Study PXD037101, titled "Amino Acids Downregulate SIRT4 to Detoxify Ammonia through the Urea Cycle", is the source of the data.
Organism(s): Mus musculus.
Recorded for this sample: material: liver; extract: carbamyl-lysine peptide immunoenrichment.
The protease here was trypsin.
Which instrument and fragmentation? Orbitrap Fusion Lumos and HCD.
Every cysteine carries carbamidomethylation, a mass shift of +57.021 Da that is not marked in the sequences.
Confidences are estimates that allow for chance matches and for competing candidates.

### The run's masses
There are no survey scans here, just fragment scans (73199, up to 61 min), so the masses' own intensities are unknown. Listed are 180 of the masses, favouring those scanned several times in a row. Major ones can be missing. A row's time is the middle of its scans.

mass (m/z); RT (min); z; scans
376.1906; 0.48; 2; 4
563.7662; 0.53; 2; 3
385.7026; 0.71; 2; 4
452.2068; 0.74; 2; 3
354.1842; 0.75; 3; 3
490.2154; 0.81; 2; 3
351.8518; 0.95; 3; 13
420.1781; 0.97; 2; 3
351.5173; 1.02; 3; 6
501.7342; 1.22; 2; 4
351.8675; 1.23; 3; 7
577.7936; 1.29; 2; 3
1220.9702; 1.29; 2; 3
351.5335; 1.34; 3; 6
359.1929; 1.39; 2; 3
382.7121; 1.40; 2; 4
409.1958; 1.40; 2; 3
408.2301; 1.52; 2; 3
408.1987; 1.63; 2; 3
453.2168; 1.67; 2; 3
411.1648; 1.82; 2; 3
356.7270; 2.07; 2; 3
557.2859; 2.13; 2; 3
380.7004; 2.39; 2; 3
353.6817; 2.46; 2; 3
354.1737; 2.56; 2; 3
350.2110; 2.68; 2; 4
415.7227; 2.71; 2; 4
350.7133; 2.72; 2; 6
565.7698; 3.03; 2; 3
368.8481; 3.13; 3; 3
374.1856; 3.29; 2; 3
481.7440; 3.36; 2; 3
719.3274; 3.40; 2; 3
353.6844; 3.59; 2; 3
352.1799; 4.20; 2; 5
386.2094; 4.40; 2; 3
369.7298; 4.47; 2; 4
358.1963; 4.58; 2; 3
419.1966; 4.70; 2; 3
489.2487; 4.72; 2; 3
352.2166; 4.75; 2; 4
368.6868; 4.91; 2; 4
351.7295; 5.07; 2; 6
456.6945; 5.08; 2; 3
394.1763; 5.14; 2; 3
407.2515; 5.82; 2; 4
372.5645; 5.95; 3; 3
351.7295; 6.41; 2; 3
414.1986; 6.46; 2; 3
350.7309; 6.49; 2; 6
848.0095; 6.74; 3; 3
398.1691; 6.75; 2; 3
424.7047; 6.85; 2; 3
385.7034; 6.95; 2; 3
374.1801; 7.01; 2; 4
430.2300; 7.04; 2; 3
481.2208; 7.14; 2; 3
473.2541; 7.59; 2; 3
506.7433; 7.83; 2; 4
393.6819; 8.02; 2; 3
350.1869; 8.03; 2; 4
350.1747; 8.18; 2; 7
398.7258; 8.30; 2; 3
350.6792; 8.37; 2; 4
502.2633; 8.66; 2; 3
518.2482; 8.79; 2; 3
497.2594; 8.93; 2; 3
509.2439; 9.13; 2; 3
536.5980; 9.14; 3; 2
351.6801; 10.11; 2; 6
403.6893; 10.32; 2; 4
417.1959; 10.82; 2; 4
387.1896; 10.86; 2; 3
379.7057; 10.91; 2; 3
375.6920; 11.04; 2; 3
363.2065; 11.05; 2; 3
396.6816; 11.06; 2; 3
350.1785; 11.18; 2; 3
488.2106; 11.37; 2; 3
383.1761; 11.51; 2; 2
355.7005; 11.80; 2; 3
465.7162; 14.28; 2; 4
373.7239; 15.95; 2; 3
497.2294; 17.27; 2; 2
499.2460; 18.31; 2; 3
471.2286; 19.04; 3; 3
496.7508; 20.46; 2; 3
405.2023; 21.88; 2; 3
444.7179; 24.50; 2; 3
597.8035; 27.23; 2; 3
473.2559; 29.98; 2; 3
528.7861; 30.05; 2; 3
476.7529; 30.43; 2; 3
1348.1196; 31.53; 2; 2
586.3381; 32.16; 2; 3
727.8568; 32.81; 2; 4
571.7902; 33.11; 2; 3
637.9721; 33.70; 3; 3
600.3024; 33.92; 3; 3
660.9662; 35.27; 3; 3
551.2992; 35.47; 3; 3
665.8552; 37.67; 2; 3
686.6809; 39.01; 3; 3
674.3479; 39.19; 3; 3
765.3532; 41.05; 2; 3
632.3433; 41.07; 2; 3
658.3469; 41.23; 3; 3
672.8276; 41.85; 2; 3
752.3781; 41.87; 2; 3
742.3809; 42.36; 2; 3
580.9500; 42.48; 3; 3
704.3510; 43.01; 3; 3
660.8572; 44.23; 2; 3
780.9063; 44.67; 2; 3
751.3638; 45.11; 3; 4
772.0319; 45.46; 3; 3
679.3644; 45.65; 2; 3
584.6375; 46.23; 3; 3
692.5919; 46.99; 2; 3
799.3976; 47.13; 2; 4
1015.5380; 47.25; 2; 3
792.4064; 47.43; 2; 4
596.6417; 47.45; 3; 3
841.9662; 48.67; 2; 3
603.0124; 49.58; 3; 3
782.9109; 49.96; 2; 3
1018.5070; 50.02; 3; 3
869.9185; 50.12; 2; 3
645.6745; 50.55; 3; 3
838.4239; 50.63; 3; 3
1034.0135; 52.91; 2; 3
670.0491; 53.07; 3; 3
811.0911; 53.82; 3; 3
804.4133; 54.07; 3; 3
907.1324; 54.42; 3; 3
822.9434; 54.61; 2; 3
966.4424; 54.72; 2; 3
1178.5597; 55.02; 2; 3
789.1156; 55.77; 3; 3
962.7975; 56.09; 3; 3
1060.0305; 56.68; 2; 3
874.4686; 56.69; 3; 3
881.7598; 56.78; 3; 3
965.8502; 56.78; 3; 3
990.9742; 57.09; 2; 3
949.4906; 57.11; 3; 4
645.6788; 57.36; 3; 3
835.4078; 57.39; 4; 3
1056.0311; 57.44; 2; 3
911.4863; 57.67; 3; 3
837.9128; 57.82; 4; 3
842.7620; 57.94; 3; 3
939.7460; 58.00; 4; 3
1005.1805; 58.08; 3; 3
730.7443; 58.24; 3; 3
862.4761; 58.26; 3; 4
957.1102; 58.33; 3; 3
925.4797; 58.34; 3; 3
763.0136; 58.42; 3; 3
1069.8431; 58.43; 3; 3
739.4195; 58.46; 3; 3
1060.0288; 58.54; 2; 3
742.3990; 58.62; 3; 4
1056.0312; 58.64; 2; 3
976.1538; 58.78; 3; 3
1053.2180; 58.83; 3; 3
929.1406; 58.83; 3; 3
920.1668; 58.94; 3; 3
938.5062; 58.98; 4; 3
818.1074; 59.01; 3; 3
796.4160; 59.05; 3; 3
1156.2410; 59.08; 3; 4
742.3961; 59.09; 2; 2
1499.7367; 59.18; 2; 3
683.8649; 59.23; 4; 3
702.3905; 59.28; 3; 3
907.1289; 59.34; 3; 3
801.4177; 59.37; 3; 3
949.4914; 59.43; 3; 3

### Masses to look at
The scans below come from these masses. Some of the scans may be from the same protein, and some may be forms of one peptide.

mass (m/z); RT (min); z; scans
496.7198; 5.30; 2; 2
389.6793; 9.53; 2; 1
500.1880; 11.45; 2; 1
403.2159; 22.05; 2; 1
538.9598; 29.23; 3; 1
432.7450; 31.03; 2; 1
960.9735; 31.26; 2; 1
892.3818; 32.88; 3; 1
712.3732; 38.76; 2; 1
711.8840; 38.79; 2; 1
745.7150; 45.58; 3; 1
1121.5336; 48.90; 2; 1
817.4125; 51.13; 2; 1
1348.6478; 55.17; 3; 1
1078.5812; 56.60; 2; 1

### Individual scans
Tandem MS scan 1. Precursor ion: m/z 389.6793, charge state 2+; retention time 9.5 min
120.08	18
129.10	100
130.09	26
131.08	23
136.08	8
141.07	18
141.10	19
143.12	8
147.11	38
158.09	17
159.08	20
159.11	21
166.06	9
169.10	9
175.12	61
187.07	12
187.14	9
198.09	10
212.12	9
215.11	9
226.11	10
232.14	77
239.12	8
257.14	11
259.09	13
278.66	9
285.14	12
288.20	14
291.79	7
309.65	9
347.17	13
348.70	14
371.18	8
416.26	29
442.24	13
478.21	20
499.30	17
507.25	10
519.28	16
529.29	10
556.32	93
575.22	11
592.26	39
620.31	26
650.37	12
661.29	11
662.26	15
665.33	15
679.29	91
Peptide candidates:
#1 VSNMDGR: almost certain, 99%
Peak assignments: y1-NH3 = 158.09; a2 = 159.11; b2-H2O = 169.10; y1 = 175.12; y2-NH3 = 215.11; y2 = 232.14; y3 = 347.17; y4 = 478.21; y5-NH3 = 575.22; y5 = 592.26; y6-NH3 = 662.26; y6 = 679.29

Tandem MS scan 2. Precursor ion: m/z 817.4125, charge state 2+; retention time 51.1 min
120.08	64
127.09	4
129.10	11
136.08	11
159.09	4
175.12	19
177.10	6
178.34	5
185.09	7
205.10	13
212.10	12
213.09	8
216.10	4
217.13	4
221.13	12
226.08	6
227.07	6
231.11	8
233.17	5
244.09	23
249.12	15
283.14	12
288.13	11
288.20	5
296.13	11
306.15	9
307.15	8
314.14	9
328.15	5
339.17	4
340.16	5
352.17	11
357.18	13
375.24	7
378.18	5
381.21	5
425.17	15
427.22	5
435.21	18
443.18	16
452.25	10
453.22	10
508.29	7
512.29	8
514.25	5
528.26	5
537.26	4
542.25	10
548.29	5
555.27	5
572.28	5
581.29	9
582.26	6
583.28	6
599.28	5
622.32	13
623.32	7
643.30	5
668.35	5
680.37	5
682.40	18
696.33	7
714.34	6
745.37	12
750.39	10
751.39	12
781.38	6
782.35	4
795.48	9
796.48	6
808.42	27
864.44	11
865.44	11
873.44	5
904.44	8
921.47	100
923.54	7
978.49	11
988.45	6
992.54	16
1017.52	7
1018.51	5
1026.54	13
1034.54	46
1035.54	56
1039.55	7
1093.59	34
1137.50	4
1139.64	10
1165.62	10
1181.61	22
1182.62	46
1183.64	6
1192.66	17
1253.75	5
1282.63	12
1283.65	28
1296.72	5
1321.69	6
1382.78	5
Peptide candidates:
#1 FGFTFLGNQNGYIR: almost certain, 99%
Peak assignments: F immonium = 120.08; Y immonium = 136.08; y1 = 175.12; a2 = 177.10; b2 = 205.10; y2 = 288.20; b3 = 352.17; b4-H2O = 435.21; b4 = 453.22; y4 = 508.29; y6 = 750.39; y7 = 864.44; y7 13C = 865.44; y8-NH3 = 904.44; y8 = 921.47; y9-NH3 = 1017.52; y9 = 1034.54; y9 13C = 1035.54; y10 = 1181.61
Apparently also in the isolation window: DPTEVTAIGAVEASFK, charge 2, m/z 817.92; its peaks: b2 = 213.09; b3 = 314.14; y3 = 381.21; y4 = 452.25; b5 = 542.25; y5 = 581.29; b6 = 643.30; y6 = 680.37; y8 = 808.42; y10 = 992.54; y11 = 1093.59; y12 = 1192.66

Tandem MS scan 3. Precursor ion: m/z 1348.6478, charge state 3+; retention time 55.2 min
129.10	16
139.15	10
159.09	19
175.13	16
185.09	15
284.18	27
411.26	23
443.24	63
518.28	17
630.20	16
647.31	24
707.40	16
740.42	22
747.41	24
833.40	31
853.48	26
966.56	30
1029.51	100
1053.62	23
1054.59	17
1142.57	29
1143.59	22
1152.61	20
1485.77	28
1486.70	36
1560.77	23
Peptide candidates:
#1 KGAWPSILLSVQNVIDCGNAGSCEGGNDLPVWEYAHK isolated at M+2: about even, 50%
#2 KGAWPSILLSVQNVIDCGNAGSCEGGN(deam)DLPVWEYAHK isolated at M+1: less likely, 10%
A deamidated peptide is hard to tell from a heavier isotope of the unmodified one.
Peak assignments (top candidate): y1-H2O = 129.10; W immonium = 159.09; int(PS) = 185.09; b4 = 443.24; y4 = 518.28; y5 = 647.31; y6 = 833.40; b8 = 853.48; y8 = 1029.51; b10 = 1053.62

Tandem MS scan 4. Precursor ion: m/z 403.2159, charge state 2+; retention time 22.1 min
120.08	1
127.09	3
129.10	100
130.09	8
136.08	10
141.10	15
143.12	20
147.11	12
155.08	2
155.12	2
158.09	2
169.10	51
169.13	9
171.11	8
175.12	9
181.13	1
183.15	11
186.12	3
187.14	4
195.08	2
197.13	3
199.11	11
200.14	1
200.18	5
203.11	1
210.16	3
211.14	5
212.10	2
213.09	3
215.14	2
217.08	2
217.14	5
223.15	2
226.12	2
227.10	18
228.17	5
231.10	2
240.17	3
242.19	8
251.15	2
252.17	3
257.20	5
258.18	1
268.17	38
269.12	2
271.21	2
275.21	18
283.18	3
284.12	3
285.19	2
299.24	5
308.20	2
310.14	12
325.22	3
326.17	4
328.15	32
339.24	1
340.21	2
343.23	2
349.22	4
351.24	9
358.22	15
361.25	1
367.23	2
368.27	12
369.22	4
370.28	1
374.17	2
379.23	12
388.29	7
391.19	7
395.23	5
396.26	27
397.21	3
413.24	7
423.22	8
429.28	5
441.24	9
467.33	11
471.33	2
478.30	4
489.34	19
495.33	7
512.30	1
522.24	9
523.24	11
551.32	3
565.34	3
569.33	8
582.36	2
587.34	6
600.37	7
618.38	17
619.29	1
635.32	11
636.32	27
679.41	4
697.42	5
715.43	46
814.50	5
Peptide candidates:
#1 AVLMSER: less likely, 35%
Peak assignments: a2 = 143.12; y1-NH3 = 158.09; b2 = 171.11; y1 = 175.12; y3-NH3 = 374.17; y3 = 391.19; y4 = 522.24; y5 = 635.32
Apparently also in the isolation window: KVPAVPETLKK, charge 3, m/z 403.92; its peaks: y1 = 147.11; b2 = 228.17; y2 = 275.21; b3 = 325.22; y3 = 388.29; b4 = 396.26; y4 = 489.34; b5 = 495.33; y5 = 618.38; y6 = 715.43; y7 = 814.50

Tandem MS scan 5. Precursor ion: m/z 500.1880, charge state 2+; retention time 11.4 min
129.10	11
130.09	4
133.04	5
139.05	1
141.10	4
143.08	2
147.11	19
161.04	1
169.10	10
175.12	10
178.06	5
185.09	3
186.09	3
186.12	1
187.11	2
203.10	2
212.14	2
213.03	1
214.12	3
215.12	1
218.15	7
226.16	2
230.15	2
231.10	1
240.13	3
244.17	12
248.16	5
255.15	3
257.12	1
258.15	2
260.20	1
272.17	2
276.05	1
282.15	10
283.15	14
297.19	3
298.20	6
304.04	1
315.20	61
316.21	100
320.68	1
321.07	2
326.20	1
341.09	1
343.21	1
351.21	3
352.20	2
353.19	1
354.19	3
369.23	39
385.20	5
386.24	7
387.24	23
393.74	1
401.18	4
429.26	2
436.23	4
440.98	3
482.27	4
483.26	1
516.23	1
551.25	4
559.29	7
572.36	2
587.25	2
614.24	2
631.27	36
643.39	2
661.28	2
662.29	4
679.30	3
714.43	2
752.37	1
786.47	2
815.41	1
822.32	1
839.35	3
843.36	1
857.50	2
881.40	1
Peptide candidates:
#1 CCQDGMTK: highly likely, 90%
Peak assignments: y1-H2O = 129.10; y1-NH3 = 130.09; a1 = 133.04; y1 = 147.11; y2-H2O = 230.15; y2 = 248.16; b2 = 321.07; y4 = 436.23; y5 = 551.25; y6-NH3 = 662.29; y6 = 679.30; y7-NH3 = 822.32; y7 = 839.35

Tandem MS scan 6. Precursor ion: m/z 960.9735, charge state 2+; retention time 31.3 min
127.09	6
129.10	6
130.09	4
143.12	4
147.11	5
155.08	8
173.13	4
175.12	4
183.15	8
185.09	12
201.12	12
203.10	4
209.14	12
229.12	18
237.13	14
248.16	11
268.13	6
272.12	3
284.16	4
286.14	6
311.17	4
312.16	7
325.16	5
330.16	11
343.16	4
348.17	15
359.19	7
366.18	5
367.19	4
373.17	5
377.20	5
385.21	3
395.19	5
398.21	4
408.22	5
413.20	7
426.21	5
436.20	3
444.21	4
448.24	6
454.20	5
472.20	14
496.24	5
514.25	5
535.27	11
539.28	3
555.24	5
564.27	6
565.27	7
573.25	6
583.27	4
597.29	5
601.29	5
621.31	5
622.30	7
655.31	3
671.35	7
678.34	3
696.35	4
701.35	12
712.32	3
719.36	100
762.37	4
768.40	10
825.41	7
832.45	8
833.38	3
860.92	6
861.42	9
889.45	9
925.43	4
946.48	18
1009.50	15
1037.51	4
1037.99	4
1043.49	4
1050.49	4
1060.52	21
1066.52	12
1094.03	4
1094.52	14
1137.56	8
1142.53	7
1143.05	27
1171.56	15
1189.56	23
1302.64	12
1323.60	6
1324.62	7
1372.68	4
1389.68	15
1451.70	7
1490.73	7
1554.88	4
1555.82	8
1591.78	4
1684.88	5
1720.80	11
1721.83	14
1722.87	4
Peptide candidates:
#1 VETTTSLENGGLPSSAETK: almost certain, 99%
Peak assignments: y1-H2O = 129.10; y1-NH3 = 130.09; y1 = 147.11; int(PS) = 185.09; a2 = 201.12; int(TT) = 203.10; b2 = 229.12; y2 = 248.16; int(PSS) = 272.12; b3-H2O = 312.16; b3 = 330.16; int(PSSA) = 343.16; y3-H2O = 359.19; y3 = 377.20; int(LPSS) = 385.21; b4-H2O = 413.20; y4 = 448.24; int(PSSAE) = 472.20; b5-H2O = 514.25; y5 = 535.27; int(PSSAET) = 573.25; b6-H2O = 601.29; y6 = 622.30; y7-H2O = 701.35; y7 = 719.36; y8 = 832.45; b8 = 861.42; y9 = 889.45; y10 = 946.48; y11-NH3 = 1043.49; y11 = 1060.52; y12-H2O = 1171.56; y12 = 1189.56; y13 = 1302.64; y14 = 1389.68; y15 = 1490.73; y16 = 1591.78

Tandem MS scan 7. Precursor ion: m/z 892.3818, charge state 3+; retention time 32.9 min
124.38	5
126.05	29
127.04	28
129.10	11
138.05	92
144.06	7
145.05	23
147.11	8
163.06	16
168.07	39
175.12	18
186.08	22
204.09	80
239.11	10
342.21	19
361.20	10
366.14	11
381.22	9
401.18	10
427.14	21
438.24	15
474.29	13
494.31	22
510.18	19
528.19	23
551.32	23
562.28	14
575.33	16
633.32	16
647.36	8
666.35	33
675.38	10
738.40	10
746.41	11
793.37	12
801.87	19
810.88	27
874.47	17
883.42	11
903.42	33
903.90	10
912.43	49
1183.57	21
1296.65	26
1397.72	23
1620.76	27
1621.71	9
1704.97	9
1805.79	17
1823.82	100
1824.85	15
Peptide candidates:
#1 ECHTIQN(HexNAc2Hex4)YTLWR: highly likely, 90%
Peak assignments: HexNAc fragment = 138.05; HexNAc fragment = 144.06; HexNAc-2H2O = 168.07; y1 = 175.12; HexNAc-H2O = 186.08; HexNAc = 204.09; int(HT) = 239.11; y2 = 361.20; HexHexNAc = 366.14; b3 = 427.14; y3 = 474.29; b4-H2O = 510.18; Hex2HexNAc = 528.19; y4 = 575.33; y10²⁺ = 666.35; y5 = 738.40; Y0²⁺ = 810.88; Y1²⁺ = 912.43; Y0 = 1620.76; Y1 = 1823.82

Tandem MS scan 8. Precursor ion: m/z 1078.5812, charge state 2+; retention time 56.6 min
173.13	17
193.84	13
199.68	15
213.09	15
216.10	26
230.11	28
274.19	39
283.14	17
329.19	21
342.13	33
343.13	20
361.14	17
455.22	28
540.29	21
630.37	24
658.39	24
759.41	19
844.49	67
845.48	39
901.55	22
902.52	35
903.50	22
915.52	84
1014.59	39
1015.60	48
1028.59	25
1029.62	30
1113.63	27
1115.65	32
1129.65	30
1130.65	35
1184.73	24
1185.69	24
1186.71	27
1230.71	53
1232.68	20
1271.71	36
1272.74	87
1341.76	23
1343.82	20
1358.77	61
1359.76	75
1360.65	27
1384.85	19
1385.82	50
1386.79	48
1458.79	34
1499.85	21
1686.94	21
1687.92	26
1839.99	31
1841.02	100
Peptide candidates: none found

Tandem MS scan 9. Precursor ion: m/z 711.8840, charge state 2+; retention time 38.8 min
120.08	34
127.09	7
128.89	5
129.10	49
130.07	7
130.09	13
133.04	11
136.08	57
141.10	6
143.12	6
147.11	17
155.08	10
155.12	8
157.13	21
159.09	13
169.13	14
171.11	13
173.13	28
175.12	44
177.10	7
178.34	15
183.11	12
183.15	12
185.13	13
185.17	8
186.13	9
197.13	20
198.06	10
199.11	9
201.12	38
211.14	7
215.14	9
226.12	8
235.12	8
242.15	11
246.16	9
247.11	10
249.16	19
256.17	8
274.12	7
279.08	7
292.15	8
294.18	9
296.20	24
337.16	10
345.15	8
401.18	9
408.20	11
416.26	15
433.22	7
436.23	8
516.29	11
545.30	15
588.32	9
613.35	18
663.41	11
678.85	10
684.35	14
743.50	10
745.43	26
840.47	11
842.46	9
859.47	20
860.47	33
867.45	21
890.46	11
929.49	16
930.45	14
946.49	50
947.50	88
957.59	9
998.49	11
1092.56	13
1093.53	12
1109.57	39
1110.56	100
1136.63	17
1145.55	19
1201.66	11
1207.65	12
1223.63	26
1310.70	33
Peptide candidates:
#1 ISIYSNSIEAVAR: almost certain, 99%
Peak assignments: Y immonium = 136.08; a2 = 173.13; y1 = 175.12; b2-H2O = 183.11; b2 = 201.12; y2 = 246.16; b3-H2O = 296.20; y4 = 416.26; y5 = 545.30; y7 = 745.43; y8 = 859.47; b8-H2O = 860.47; y9-NH3 = 929.49; y9 = 946.49; y10 = 1109.57

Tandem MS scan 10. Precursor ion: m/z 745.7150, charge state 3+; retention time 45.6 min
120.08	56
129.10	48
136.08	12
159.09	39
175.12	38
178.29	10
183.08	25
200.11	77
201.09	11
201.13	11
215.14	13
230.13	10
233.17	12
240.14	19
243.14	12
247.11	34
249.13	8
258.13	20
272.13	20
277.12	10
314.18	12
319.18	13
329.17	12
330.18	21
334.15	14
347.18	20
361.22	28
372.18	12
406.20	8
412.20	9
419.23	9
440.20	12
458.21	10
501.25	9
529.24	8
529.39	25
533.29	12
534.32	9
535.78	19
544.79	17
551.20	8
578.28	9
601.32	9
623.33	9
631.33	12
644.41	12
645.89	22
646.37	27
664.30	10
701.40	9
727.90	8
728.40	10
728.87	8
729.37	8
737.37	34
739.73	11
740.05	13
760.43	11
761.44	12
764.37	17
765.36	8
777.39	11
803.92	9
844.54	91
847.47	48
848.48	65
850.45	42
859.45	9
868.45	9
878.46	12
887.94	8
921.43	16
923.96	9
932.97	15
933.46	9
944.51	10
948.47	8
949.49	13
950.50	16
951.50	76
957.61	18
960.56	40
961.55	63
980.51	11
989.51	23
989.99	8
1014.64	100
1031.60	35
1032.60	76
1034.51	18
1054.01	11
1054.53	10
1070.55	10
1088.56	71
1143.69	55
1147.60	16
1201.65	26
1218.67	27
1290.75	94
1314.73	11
Peptide candidates:
#1 KEIEEYELLHTLNFDSVR: almost certain, 99%
Peak assignments: F immonium = 120.08; Y immonium = 136.08; y1 = 175.12; b2-H2O = 240.14; y3 = 361.22; int(EIE) = 372.18; int(YEL) = 406.20; y9-H2O²⁺ = 535.78; y9²⁺ = 544.79; int(EEYE) = 551.20; y10²⁺ = 601.32; y5 = 623.33; y6 = 737.37; precursor-NH3³⁺ = 740.05; y13²⁺ = 803.92; y7 = 850.45; y14-H2O²⁺ = 859.45; y14²⁺ = 868.45; b7 = 921.43; y15-H2O²⁺ = 923.96; y15²⁺ = 932.97; y8 = 951.50; y16-H2O²⁺ = 980.51; y16²⁺ = 989.51; b8 = 1034.51; y9-H2O = 1070.55; y9 = 1088.56; b9 = 1147.60; y10 = 1201.65; y11 = 1314.73

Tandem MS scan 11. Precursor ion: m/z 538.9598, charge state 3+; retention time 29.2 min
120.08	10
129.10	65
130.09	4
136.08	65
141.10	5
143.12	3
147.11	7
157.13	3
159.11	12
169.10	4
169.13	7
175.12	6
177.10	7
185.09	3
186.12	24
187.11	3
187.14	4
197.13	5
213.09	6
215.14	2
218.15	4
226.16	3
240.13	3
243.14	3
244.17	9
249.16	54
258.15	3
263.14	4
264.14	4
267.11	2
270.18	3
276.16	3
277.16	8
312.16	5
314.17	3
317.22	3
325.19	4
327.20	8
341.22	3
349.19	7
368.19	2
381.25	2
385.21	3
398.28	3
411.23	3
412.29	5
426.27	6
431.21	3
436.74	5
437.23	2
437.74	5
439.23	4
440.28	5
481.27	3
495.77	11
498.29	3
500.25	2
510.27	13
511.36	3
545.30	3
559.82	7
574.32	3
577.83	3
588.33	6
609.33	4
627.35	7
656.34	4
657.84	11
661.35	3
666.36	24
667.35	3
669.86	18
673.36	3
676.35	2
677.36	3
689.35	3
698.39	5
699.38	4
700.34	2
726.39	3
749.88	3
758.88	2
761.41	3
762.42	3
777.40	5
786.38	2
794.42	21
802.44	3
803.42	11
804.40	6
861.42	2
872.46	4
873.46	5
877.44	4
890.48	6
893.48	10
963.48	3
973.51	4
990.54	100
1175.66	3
Peptide candidates:
#1 YIYGKPVQGVAYTR: almost certain, 99%
Peak assignments: Y immonium = 136.08; int(PV-CO) = 169.13; y1 = 175.12; int(GK) = 186.12; int(PV) = 197.13; int(KP) = 226.16; a2 = 249.16; y2 = 276.16; b2 = 277.16; int(PVQ) = 325.19; int(YGK) = 349.19; b7²⁺ = 411.23; y3 = 439.23; y9²⁺ = 495.77; y4 = 510.27; y10²⁺ = 559.82; y11²⁺ = 588.33; y5 = 609.33; b12-H2O²⁺ = 661.35; y6 = 666.36; y12²⁺ = 669.86; y13²⁺ = 726.39; y7-NH3 = 777.40; y7 = 794.42; y8 = 893.48; y9-NH3 = 973.51; y9 = 990.54; y11 = 1175.66

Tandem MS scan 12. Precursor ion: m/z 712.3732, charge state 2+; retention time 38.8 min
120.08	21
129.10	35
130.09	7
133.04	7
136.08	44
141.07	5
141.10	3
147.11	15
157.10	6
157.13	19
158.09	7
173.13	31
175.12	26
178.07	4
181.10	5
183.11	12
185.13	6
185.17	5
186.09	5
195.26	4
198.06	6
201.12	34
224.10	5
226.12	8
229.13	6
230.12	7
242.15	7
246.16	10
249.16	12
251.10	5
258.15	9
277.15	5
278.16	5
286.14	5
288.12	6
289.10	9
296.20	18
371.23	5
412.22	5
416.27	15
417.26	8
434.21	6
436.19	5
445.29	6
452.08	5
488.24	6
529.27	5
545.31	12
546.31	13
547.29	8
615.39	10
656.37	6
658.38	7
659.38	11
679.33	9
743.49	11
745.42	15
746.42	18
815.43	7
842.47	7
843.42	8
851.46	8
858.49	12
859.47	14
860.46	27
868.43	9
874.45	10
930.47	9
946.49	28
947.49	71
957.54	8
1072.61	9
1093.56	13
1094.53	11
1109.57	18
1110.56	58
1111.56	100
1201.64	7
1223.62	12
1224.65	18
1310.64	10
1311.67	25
Relative to scan 9, this peptide measures about 0.98 Da heavier. The peaks in common include that scan's b2, y1, y2, y4, y5 and y7. Shifted by that mass: scan 9's y8 to 860.46, y9 to 947.49, y10 to 1110.56.
Peptide candidates:
#1 ISIYSN(deam)SIEAVAR: highly likely, 90%
Peak assignments: Y immonium = 136.08; y1-NH3 = 158.09; a2 = 173.13; y1 = 175.12; b2-H2O = 183.11; b2 = 201.12; y2-NH3 = 229.13; int(AVA) = 242.15; y2 = 246.16; b3-H2O = 296.20; y4 = 416.27; y5 = 545.31; y6 = 658.38; b6 = 679.33; y7 = 745.42; y8-NH3 = 843.42; y8 = 860.46; y9-NH3 = 930.47; y9 = 947.49; y10 = 1110.56; y11 = 1223.62; y12 = 1310.64

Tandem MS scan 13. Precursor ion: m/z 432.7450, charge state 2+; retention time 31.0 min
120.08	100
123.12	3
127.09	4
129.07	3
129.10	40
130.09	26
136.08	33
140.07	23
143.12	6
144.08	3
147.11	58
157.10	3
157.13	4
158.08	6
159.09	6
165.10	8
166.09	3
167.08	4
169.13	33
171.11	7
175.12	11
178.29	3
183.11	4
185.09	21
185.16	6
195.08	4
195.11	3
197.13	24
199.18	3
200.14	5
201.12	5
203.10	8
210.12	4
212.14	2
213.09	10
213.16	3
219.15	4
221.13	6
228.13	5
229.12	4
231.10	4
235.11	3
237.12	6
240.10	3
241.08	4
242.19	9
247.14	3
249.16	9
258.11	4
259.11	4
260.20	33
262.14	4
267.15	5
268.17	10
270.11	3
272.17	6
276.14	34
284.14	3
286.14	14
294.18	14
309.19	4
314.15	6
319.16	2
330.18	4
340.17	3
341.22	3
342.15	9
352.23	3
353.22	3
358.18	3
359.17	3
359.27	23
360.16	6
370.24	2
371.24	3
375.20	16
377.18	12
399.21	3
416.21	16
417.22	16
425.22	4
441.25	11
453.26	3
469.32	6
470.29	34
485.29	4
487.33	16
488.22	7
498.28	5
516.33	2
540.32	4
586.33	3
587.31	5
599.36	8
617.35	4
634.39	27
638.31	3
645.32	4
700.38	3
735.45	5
Peptide candidates:
#1 ETFQVLK: highly likely, 95%
Peak assignments: F immonium = 120.08; y1-H2O = 129.10; y1-NH3 = 130.09; y1 = 147.11; a2 = 203.10; b2-H2O = 213.09; y2-H2O = 242.19; y2 = 260.20; y5-NH3²⁺ = 309.19; int(QVL) = 341.22; int(TFQ-H2O) = 359.17; y3 = 359.27; b3-H2O = 360.16; int(FQV) = 375.20; int(TFQ) = 377.18; y4-H2O = 469.32; y4-NH3 = 470.29; y4 = 487.33; y5 = 634.39; y6 = 735.45

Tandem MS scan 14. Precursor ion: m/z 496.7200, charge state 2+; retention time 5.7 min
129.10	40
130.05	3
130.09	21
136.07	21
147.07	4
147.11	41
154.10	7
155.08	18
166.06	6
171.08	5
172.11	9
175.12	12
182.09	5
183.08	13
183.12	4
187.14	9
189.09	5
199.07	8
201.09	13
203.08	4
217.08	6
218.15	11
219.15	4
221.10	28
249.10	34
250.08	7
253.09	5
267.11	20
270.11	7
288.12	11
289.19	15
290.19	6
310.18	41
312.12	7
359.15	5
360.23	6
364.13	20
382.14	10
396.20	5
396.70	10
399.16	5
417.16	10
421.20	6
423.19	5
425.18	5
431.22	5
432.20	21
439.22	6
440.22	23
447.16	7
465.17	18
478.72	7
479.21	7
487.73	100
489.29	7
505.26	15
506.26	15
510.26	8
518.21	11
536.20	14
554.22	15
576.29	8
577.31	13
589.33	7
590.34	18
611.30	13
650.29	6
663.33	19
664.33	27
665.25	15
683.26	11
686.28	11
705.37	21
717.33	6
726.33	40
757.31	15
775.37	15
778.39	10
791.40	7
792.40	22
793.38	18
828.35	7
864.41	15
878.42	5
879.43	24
Peptide candidates:
#1 EHDTAEYK: almost certain, 99%
Peak assignments: y1-H2O = 129.10; y1-NH3 = 130.09; Y immonium = 136.07; y1 = 147.11; b2-H2O = 249.10; b2 = 267.11; int(DTA-H2O) = 270.11; int(DTA) = 288.12; y2 = 310.18; b3-H2O = 364.13; b3 = 382.14; int(DTAE) = 417.16; y7-H2O²⁺ = 423.19; y7²⁺ = 432.20; y3 = 439.22; b4-H2O = 465.17; y4 = 510.26; b5 = 554.22; y5 = 611.30; b6-H2O = 665.25; b6 = 683.26; y6 = 726.33

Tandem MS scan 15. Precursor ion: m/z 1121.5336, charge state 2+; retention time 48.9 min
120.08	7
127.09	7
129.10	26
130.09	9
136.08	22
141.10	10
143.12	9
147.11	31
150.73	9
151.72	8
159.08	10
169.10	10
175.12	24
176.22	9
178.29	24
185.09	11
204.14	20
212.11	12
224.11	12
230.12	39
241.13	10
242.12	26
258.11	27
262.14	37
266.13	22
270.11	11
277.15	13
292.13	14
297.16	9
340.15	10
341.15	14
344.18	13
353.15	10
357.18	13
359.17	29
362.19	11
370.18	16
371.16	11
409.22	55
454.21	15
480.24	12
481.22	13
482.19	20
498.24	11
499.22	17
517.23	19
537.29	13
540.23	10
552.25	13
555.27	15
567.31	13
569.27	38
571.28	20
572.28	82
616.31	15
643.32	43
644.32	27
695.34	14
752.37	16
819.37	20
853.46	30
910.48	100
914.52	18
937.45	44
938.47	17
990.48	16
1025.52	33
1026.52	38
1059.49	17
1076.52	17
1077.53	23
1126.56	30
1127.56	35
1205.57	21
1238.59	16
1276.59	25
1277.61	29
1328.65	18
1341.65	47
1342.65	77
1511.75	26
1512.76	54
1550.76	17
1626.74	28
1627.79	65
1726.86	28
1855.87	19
Peptide candidates:
#1 GTTQEVDGLSQTDGPLAYFDK: almost certain, 99%
Peak assignments: F immonium = 120.08; y1-H2O = 129.10; y1-NH3 = 130.09; Y immonium = 136.08; y1 = 147.11; b2 = 159.08; b3-H2O = 242.12; y2 = 262.14; b4-H2O = 370.18; b4-NH3 = 371.16; y3 = 409.22; b5-H2O = 499.22; b5 = 517.23; y10-NH3²⁺ = 555.27; y4 = 572.28; b6 = 616.31; y5 = 643.32; y7 = 853.46; y8 = 910.48; y9 = 1025.52; y10 = 1126.56; y10 13C = 1127.56; y12 = 1341.65; y14 = 1511.75

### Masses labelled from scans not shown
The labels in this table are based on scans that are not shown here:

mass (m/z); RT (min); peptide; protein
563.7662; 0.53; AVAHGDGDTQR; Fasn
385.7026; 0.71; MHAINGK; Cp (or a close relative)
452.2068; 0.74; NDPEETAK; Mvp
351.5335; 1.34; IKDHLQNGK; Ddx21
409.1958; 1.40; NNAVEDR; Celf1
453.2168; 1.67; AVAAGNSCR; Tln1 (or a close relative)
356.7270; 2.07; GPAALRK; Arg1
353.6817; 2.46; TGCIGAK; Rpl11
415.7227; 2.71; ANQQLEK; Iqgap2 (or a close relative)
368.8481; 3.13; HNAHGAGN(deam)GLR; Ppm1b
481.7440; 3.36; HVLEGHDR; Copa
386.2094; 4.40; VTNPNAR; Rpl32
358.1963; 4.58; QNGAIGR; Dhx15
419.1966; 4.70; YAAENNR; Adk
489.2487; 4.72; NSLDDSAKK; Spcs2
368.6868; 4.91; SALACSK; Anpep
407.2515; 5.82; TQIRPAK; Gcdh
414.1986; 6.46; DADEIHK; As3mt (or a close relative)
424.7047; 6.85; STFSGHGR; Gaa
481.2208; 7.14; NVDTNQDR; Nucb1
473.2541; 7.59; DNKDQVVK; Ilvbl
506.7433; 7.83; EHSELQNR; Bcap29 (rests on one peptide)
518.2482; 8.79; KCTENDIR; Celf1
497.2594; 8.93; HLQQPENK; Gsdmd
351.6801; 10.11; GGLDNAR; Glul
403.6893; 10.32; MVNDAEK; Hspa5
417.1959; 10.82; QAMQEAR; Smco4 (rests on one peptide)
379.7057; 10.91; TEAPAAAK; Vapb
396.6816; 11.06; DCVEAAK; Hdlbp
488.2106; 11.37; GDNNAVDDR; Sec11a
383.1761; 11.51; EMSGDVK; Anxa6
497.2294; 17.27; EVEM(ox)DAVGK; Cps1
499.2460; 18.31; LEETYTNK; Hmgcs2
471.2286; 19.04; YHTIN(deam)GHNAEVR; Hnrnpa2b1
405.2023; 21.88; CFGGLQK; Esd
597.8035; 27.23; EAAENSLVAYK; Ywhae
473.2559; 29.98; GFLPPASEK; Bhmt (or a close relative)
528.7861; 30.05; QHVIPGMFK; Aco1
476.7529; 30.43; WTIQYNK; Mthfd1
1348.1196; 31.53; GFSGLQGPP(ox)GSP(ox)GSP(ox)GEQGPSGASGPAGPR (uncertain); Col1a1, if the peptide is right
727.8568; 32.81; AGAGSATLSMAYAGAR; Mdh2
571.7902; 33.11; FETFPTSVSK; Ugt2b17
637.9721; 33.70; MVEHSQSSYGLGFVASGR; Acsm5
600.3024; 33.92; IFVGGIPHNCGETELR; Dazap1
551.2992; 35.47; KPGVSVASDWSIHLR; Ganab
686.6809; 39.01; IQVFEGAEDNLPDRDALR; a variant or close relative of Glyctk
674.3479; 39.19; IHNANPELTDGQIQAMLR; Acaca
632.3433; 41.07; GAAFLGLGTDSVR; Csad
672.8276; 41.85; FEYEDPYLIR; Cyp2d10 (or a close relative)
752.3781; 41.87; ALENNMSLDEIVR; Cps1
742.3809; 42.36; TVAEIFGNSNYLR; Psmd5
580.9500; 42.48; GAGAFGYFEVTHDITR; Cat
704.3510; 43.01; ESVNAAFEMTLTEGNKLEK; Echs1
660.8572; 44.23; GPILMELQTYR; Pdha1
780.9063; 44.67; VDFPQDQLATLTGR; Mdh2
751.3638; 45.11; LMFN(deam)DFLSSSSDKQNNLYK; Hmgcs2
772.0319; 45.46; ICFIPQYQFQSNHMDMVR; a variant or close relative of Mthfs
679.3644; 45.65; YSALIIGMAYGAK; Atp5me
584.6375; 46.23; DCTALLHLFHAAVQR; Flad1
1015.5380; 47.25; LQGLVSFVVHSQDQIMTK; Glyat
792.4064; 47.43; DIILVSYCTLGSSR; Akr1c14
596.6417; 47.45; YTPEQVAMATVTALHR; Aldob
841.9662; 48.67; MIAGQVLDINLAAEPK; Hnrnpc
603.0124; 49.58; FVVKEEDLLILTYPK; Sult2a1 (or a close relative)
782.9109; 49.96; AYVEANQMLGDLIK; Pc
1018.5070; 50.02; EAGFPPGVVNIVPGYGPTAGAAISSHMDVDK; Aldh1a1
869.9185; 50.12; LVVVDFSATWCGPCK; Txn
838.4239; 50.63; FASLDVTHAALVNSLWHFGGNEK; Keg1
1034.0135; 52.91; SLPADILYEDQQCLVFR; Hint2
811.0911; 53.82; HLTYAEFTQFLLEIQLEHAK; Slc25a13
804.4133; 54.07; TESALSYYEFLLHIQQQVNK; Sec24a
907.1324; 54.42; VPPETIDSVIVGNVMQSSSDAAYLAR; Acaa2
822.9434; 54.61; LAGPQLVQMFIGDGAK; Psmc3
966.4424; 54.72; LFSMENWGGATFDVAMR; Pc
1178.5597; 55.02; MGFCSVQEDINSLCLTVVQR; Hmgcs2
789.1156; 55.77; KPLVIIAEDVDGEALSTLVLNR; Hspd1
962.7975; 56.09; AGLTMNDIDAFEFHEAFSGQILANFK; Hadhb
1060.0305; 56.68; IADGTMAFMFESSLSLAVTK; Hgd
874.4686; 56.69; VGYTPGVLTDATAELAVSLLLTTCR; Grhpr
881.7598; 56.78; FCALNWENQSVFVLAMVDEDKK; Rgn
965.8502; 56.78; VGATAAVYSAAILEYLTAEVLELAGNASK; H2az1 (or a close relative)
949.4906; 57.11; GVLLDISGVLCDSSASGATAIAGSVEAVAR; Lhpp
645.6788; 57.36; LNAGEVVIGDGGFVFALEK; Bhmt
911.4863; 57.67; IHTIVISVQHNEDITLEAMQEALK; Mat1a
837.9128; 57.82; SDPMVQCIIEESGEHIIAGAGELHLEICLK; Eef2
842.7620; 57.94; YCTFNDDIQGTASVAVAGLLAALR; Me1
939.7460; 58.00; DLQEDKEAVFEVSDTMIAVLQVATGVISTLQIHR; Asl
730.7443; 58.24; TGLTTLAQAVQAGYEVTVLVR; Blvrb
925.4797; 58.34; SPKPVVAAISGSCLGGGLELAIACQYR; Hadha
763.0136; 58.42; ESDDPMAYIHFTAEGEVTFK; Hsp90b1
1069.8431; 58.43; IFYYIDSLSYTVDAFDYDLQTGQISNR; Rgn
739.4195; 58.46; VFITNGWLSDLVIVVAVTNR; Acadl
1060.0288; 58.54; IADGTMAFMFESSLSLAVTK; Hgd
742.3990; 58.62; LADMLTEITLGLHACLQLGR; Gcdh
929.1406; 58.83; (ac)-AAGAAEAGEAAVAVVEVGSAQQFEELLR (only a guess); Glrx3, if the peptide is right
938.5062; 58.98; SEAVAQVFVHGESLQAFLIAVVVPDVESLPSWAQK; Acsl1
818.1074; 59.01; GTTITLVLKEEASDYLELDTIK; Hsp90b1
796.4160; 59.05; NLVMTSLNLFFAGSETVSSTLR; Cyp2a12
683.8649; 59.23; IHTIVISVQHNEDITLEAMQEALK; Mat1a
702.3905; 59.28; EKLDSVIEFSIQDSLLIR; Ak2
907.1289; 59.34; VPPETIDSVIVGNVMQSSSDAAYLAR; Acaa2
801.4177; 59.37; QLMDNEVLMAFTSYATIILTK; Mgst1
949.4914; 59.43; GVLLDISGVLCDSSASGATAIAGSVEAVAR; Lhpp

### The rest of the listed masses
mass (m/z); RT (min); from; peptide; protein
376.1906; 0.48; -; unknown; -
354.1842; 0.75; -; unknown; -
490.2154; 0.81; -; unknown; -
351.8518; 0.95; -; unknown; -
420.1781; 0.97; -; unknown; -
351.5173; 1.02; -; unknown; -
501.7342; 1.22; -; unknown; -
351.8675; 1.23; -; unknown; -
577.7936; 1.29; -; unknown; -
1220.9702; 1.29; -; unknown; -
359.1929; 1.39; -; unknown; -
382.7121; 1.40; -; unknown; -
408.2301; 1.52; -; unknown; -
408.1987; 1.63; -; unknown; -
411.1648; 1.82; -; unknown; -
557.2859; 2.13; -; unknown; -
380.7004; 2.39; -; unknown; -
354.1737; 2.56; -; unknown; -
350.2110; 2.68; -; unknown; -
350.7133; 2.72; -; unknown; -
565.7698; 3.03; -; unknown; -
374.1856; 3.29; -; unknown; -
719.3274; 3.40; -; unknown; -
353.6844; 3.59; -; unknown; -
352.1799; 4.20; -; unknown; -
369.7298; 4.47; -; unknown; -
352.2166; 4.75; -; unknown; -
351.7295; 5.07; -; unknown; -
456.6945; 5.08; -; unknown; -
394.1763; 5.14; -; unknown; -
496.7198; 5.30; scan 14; EHDTAEYK; Ptpn6
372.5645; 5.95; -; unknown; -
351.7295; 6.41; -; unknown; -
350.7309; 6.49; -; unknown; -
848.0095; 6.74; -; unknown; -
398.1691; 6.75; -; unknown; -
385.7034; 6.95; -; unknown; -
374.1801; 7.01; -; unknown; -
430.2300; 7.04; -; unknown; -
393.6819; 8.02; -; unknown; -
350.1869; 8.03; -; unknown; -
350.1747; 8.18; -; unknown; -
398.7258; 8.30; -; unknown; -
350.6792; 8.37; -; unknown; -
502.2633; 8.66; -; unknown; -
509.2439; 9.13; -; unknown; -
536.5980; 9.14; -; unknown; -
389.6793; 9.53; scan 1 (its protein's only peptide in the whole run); VSNMDGR; Abcd1 (rests on one peptide)
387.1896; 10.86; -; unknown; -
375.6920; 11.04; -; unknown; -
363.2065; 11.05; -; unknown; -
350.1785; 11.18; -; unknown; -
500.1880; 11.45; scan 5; CCQDGMTK; C4b (or a close relative)
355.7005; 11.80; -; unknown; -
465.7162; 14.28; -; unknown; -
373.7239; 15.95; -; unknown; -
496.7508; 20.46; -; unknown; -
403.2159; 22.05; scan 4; AVLMSER (only a guess); Cluh, if the peptide is right
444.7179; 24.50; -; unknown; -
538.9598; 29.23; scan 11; YIYGKPVQGVAYTR; C4b (or a close relative)
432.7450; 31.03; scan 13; ETFQVLK; Atp11c
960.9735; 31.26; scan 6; VETTTSLENGGLPSSAETK; Cluh
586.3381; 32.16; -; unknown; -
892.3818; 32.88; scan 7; ECHTIQN(HexNAc2Hex4)YTLWR; Ctsz
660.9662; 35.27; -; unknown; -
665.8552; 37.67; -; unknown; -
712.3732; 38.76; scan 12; ISIYSN(deam)SIEAVAR; Atp11c
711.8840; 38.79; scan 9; ISIYSNSIEAVAR; Atp11c
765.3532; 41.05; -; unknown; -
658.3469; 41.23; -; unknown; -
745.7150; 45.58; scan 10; KEIEEYELLHTLNFDSVR; Atp11c
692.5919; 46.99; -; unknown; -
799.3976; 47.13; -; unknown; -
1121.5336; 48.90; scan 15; GTTQEVDGLSQTDGPLAYFDK; Atp11c
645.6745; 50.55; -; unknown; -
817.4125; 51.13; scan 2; FGFTFLGNQNGYIR; Atp11c
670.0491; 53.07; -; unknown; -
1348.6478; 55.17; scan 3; KGAWPSILLSVQNVIDCGNAGSCEGGNDLPVWEYAHK isolated at M+2 (only a guess); Ctsz, if the peptide is right
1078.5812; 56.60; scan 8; unknown; -
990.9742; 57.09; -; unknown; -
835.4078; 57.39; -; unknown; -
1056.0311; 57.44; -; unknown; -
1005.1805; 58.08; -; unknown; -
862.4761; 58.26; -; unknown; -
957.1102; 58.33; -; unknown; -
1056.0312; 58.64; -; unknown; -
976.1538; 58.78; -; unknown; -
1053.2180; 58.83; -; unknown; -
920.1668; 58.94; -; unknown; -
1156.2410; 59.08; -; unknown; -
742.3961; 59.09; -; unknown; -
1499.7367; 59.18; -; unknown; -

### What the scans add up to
- Scans 2, 9, 10, 12, 13 and 15: 5 peptides of Phospholipid-transporting ATPase 11C (Atp11c, Q9QZW0). These scans cover residues 225-237, 333-339, 433-453, 508-521 and 527-544 of its 1129 residues.
- Scans 5 and 11: 2 peptides of Complement C4-B (C4b, P01029). These scans cover residues 268-281 and 700-707 of its 1738 residues. Each could also come from a close relative.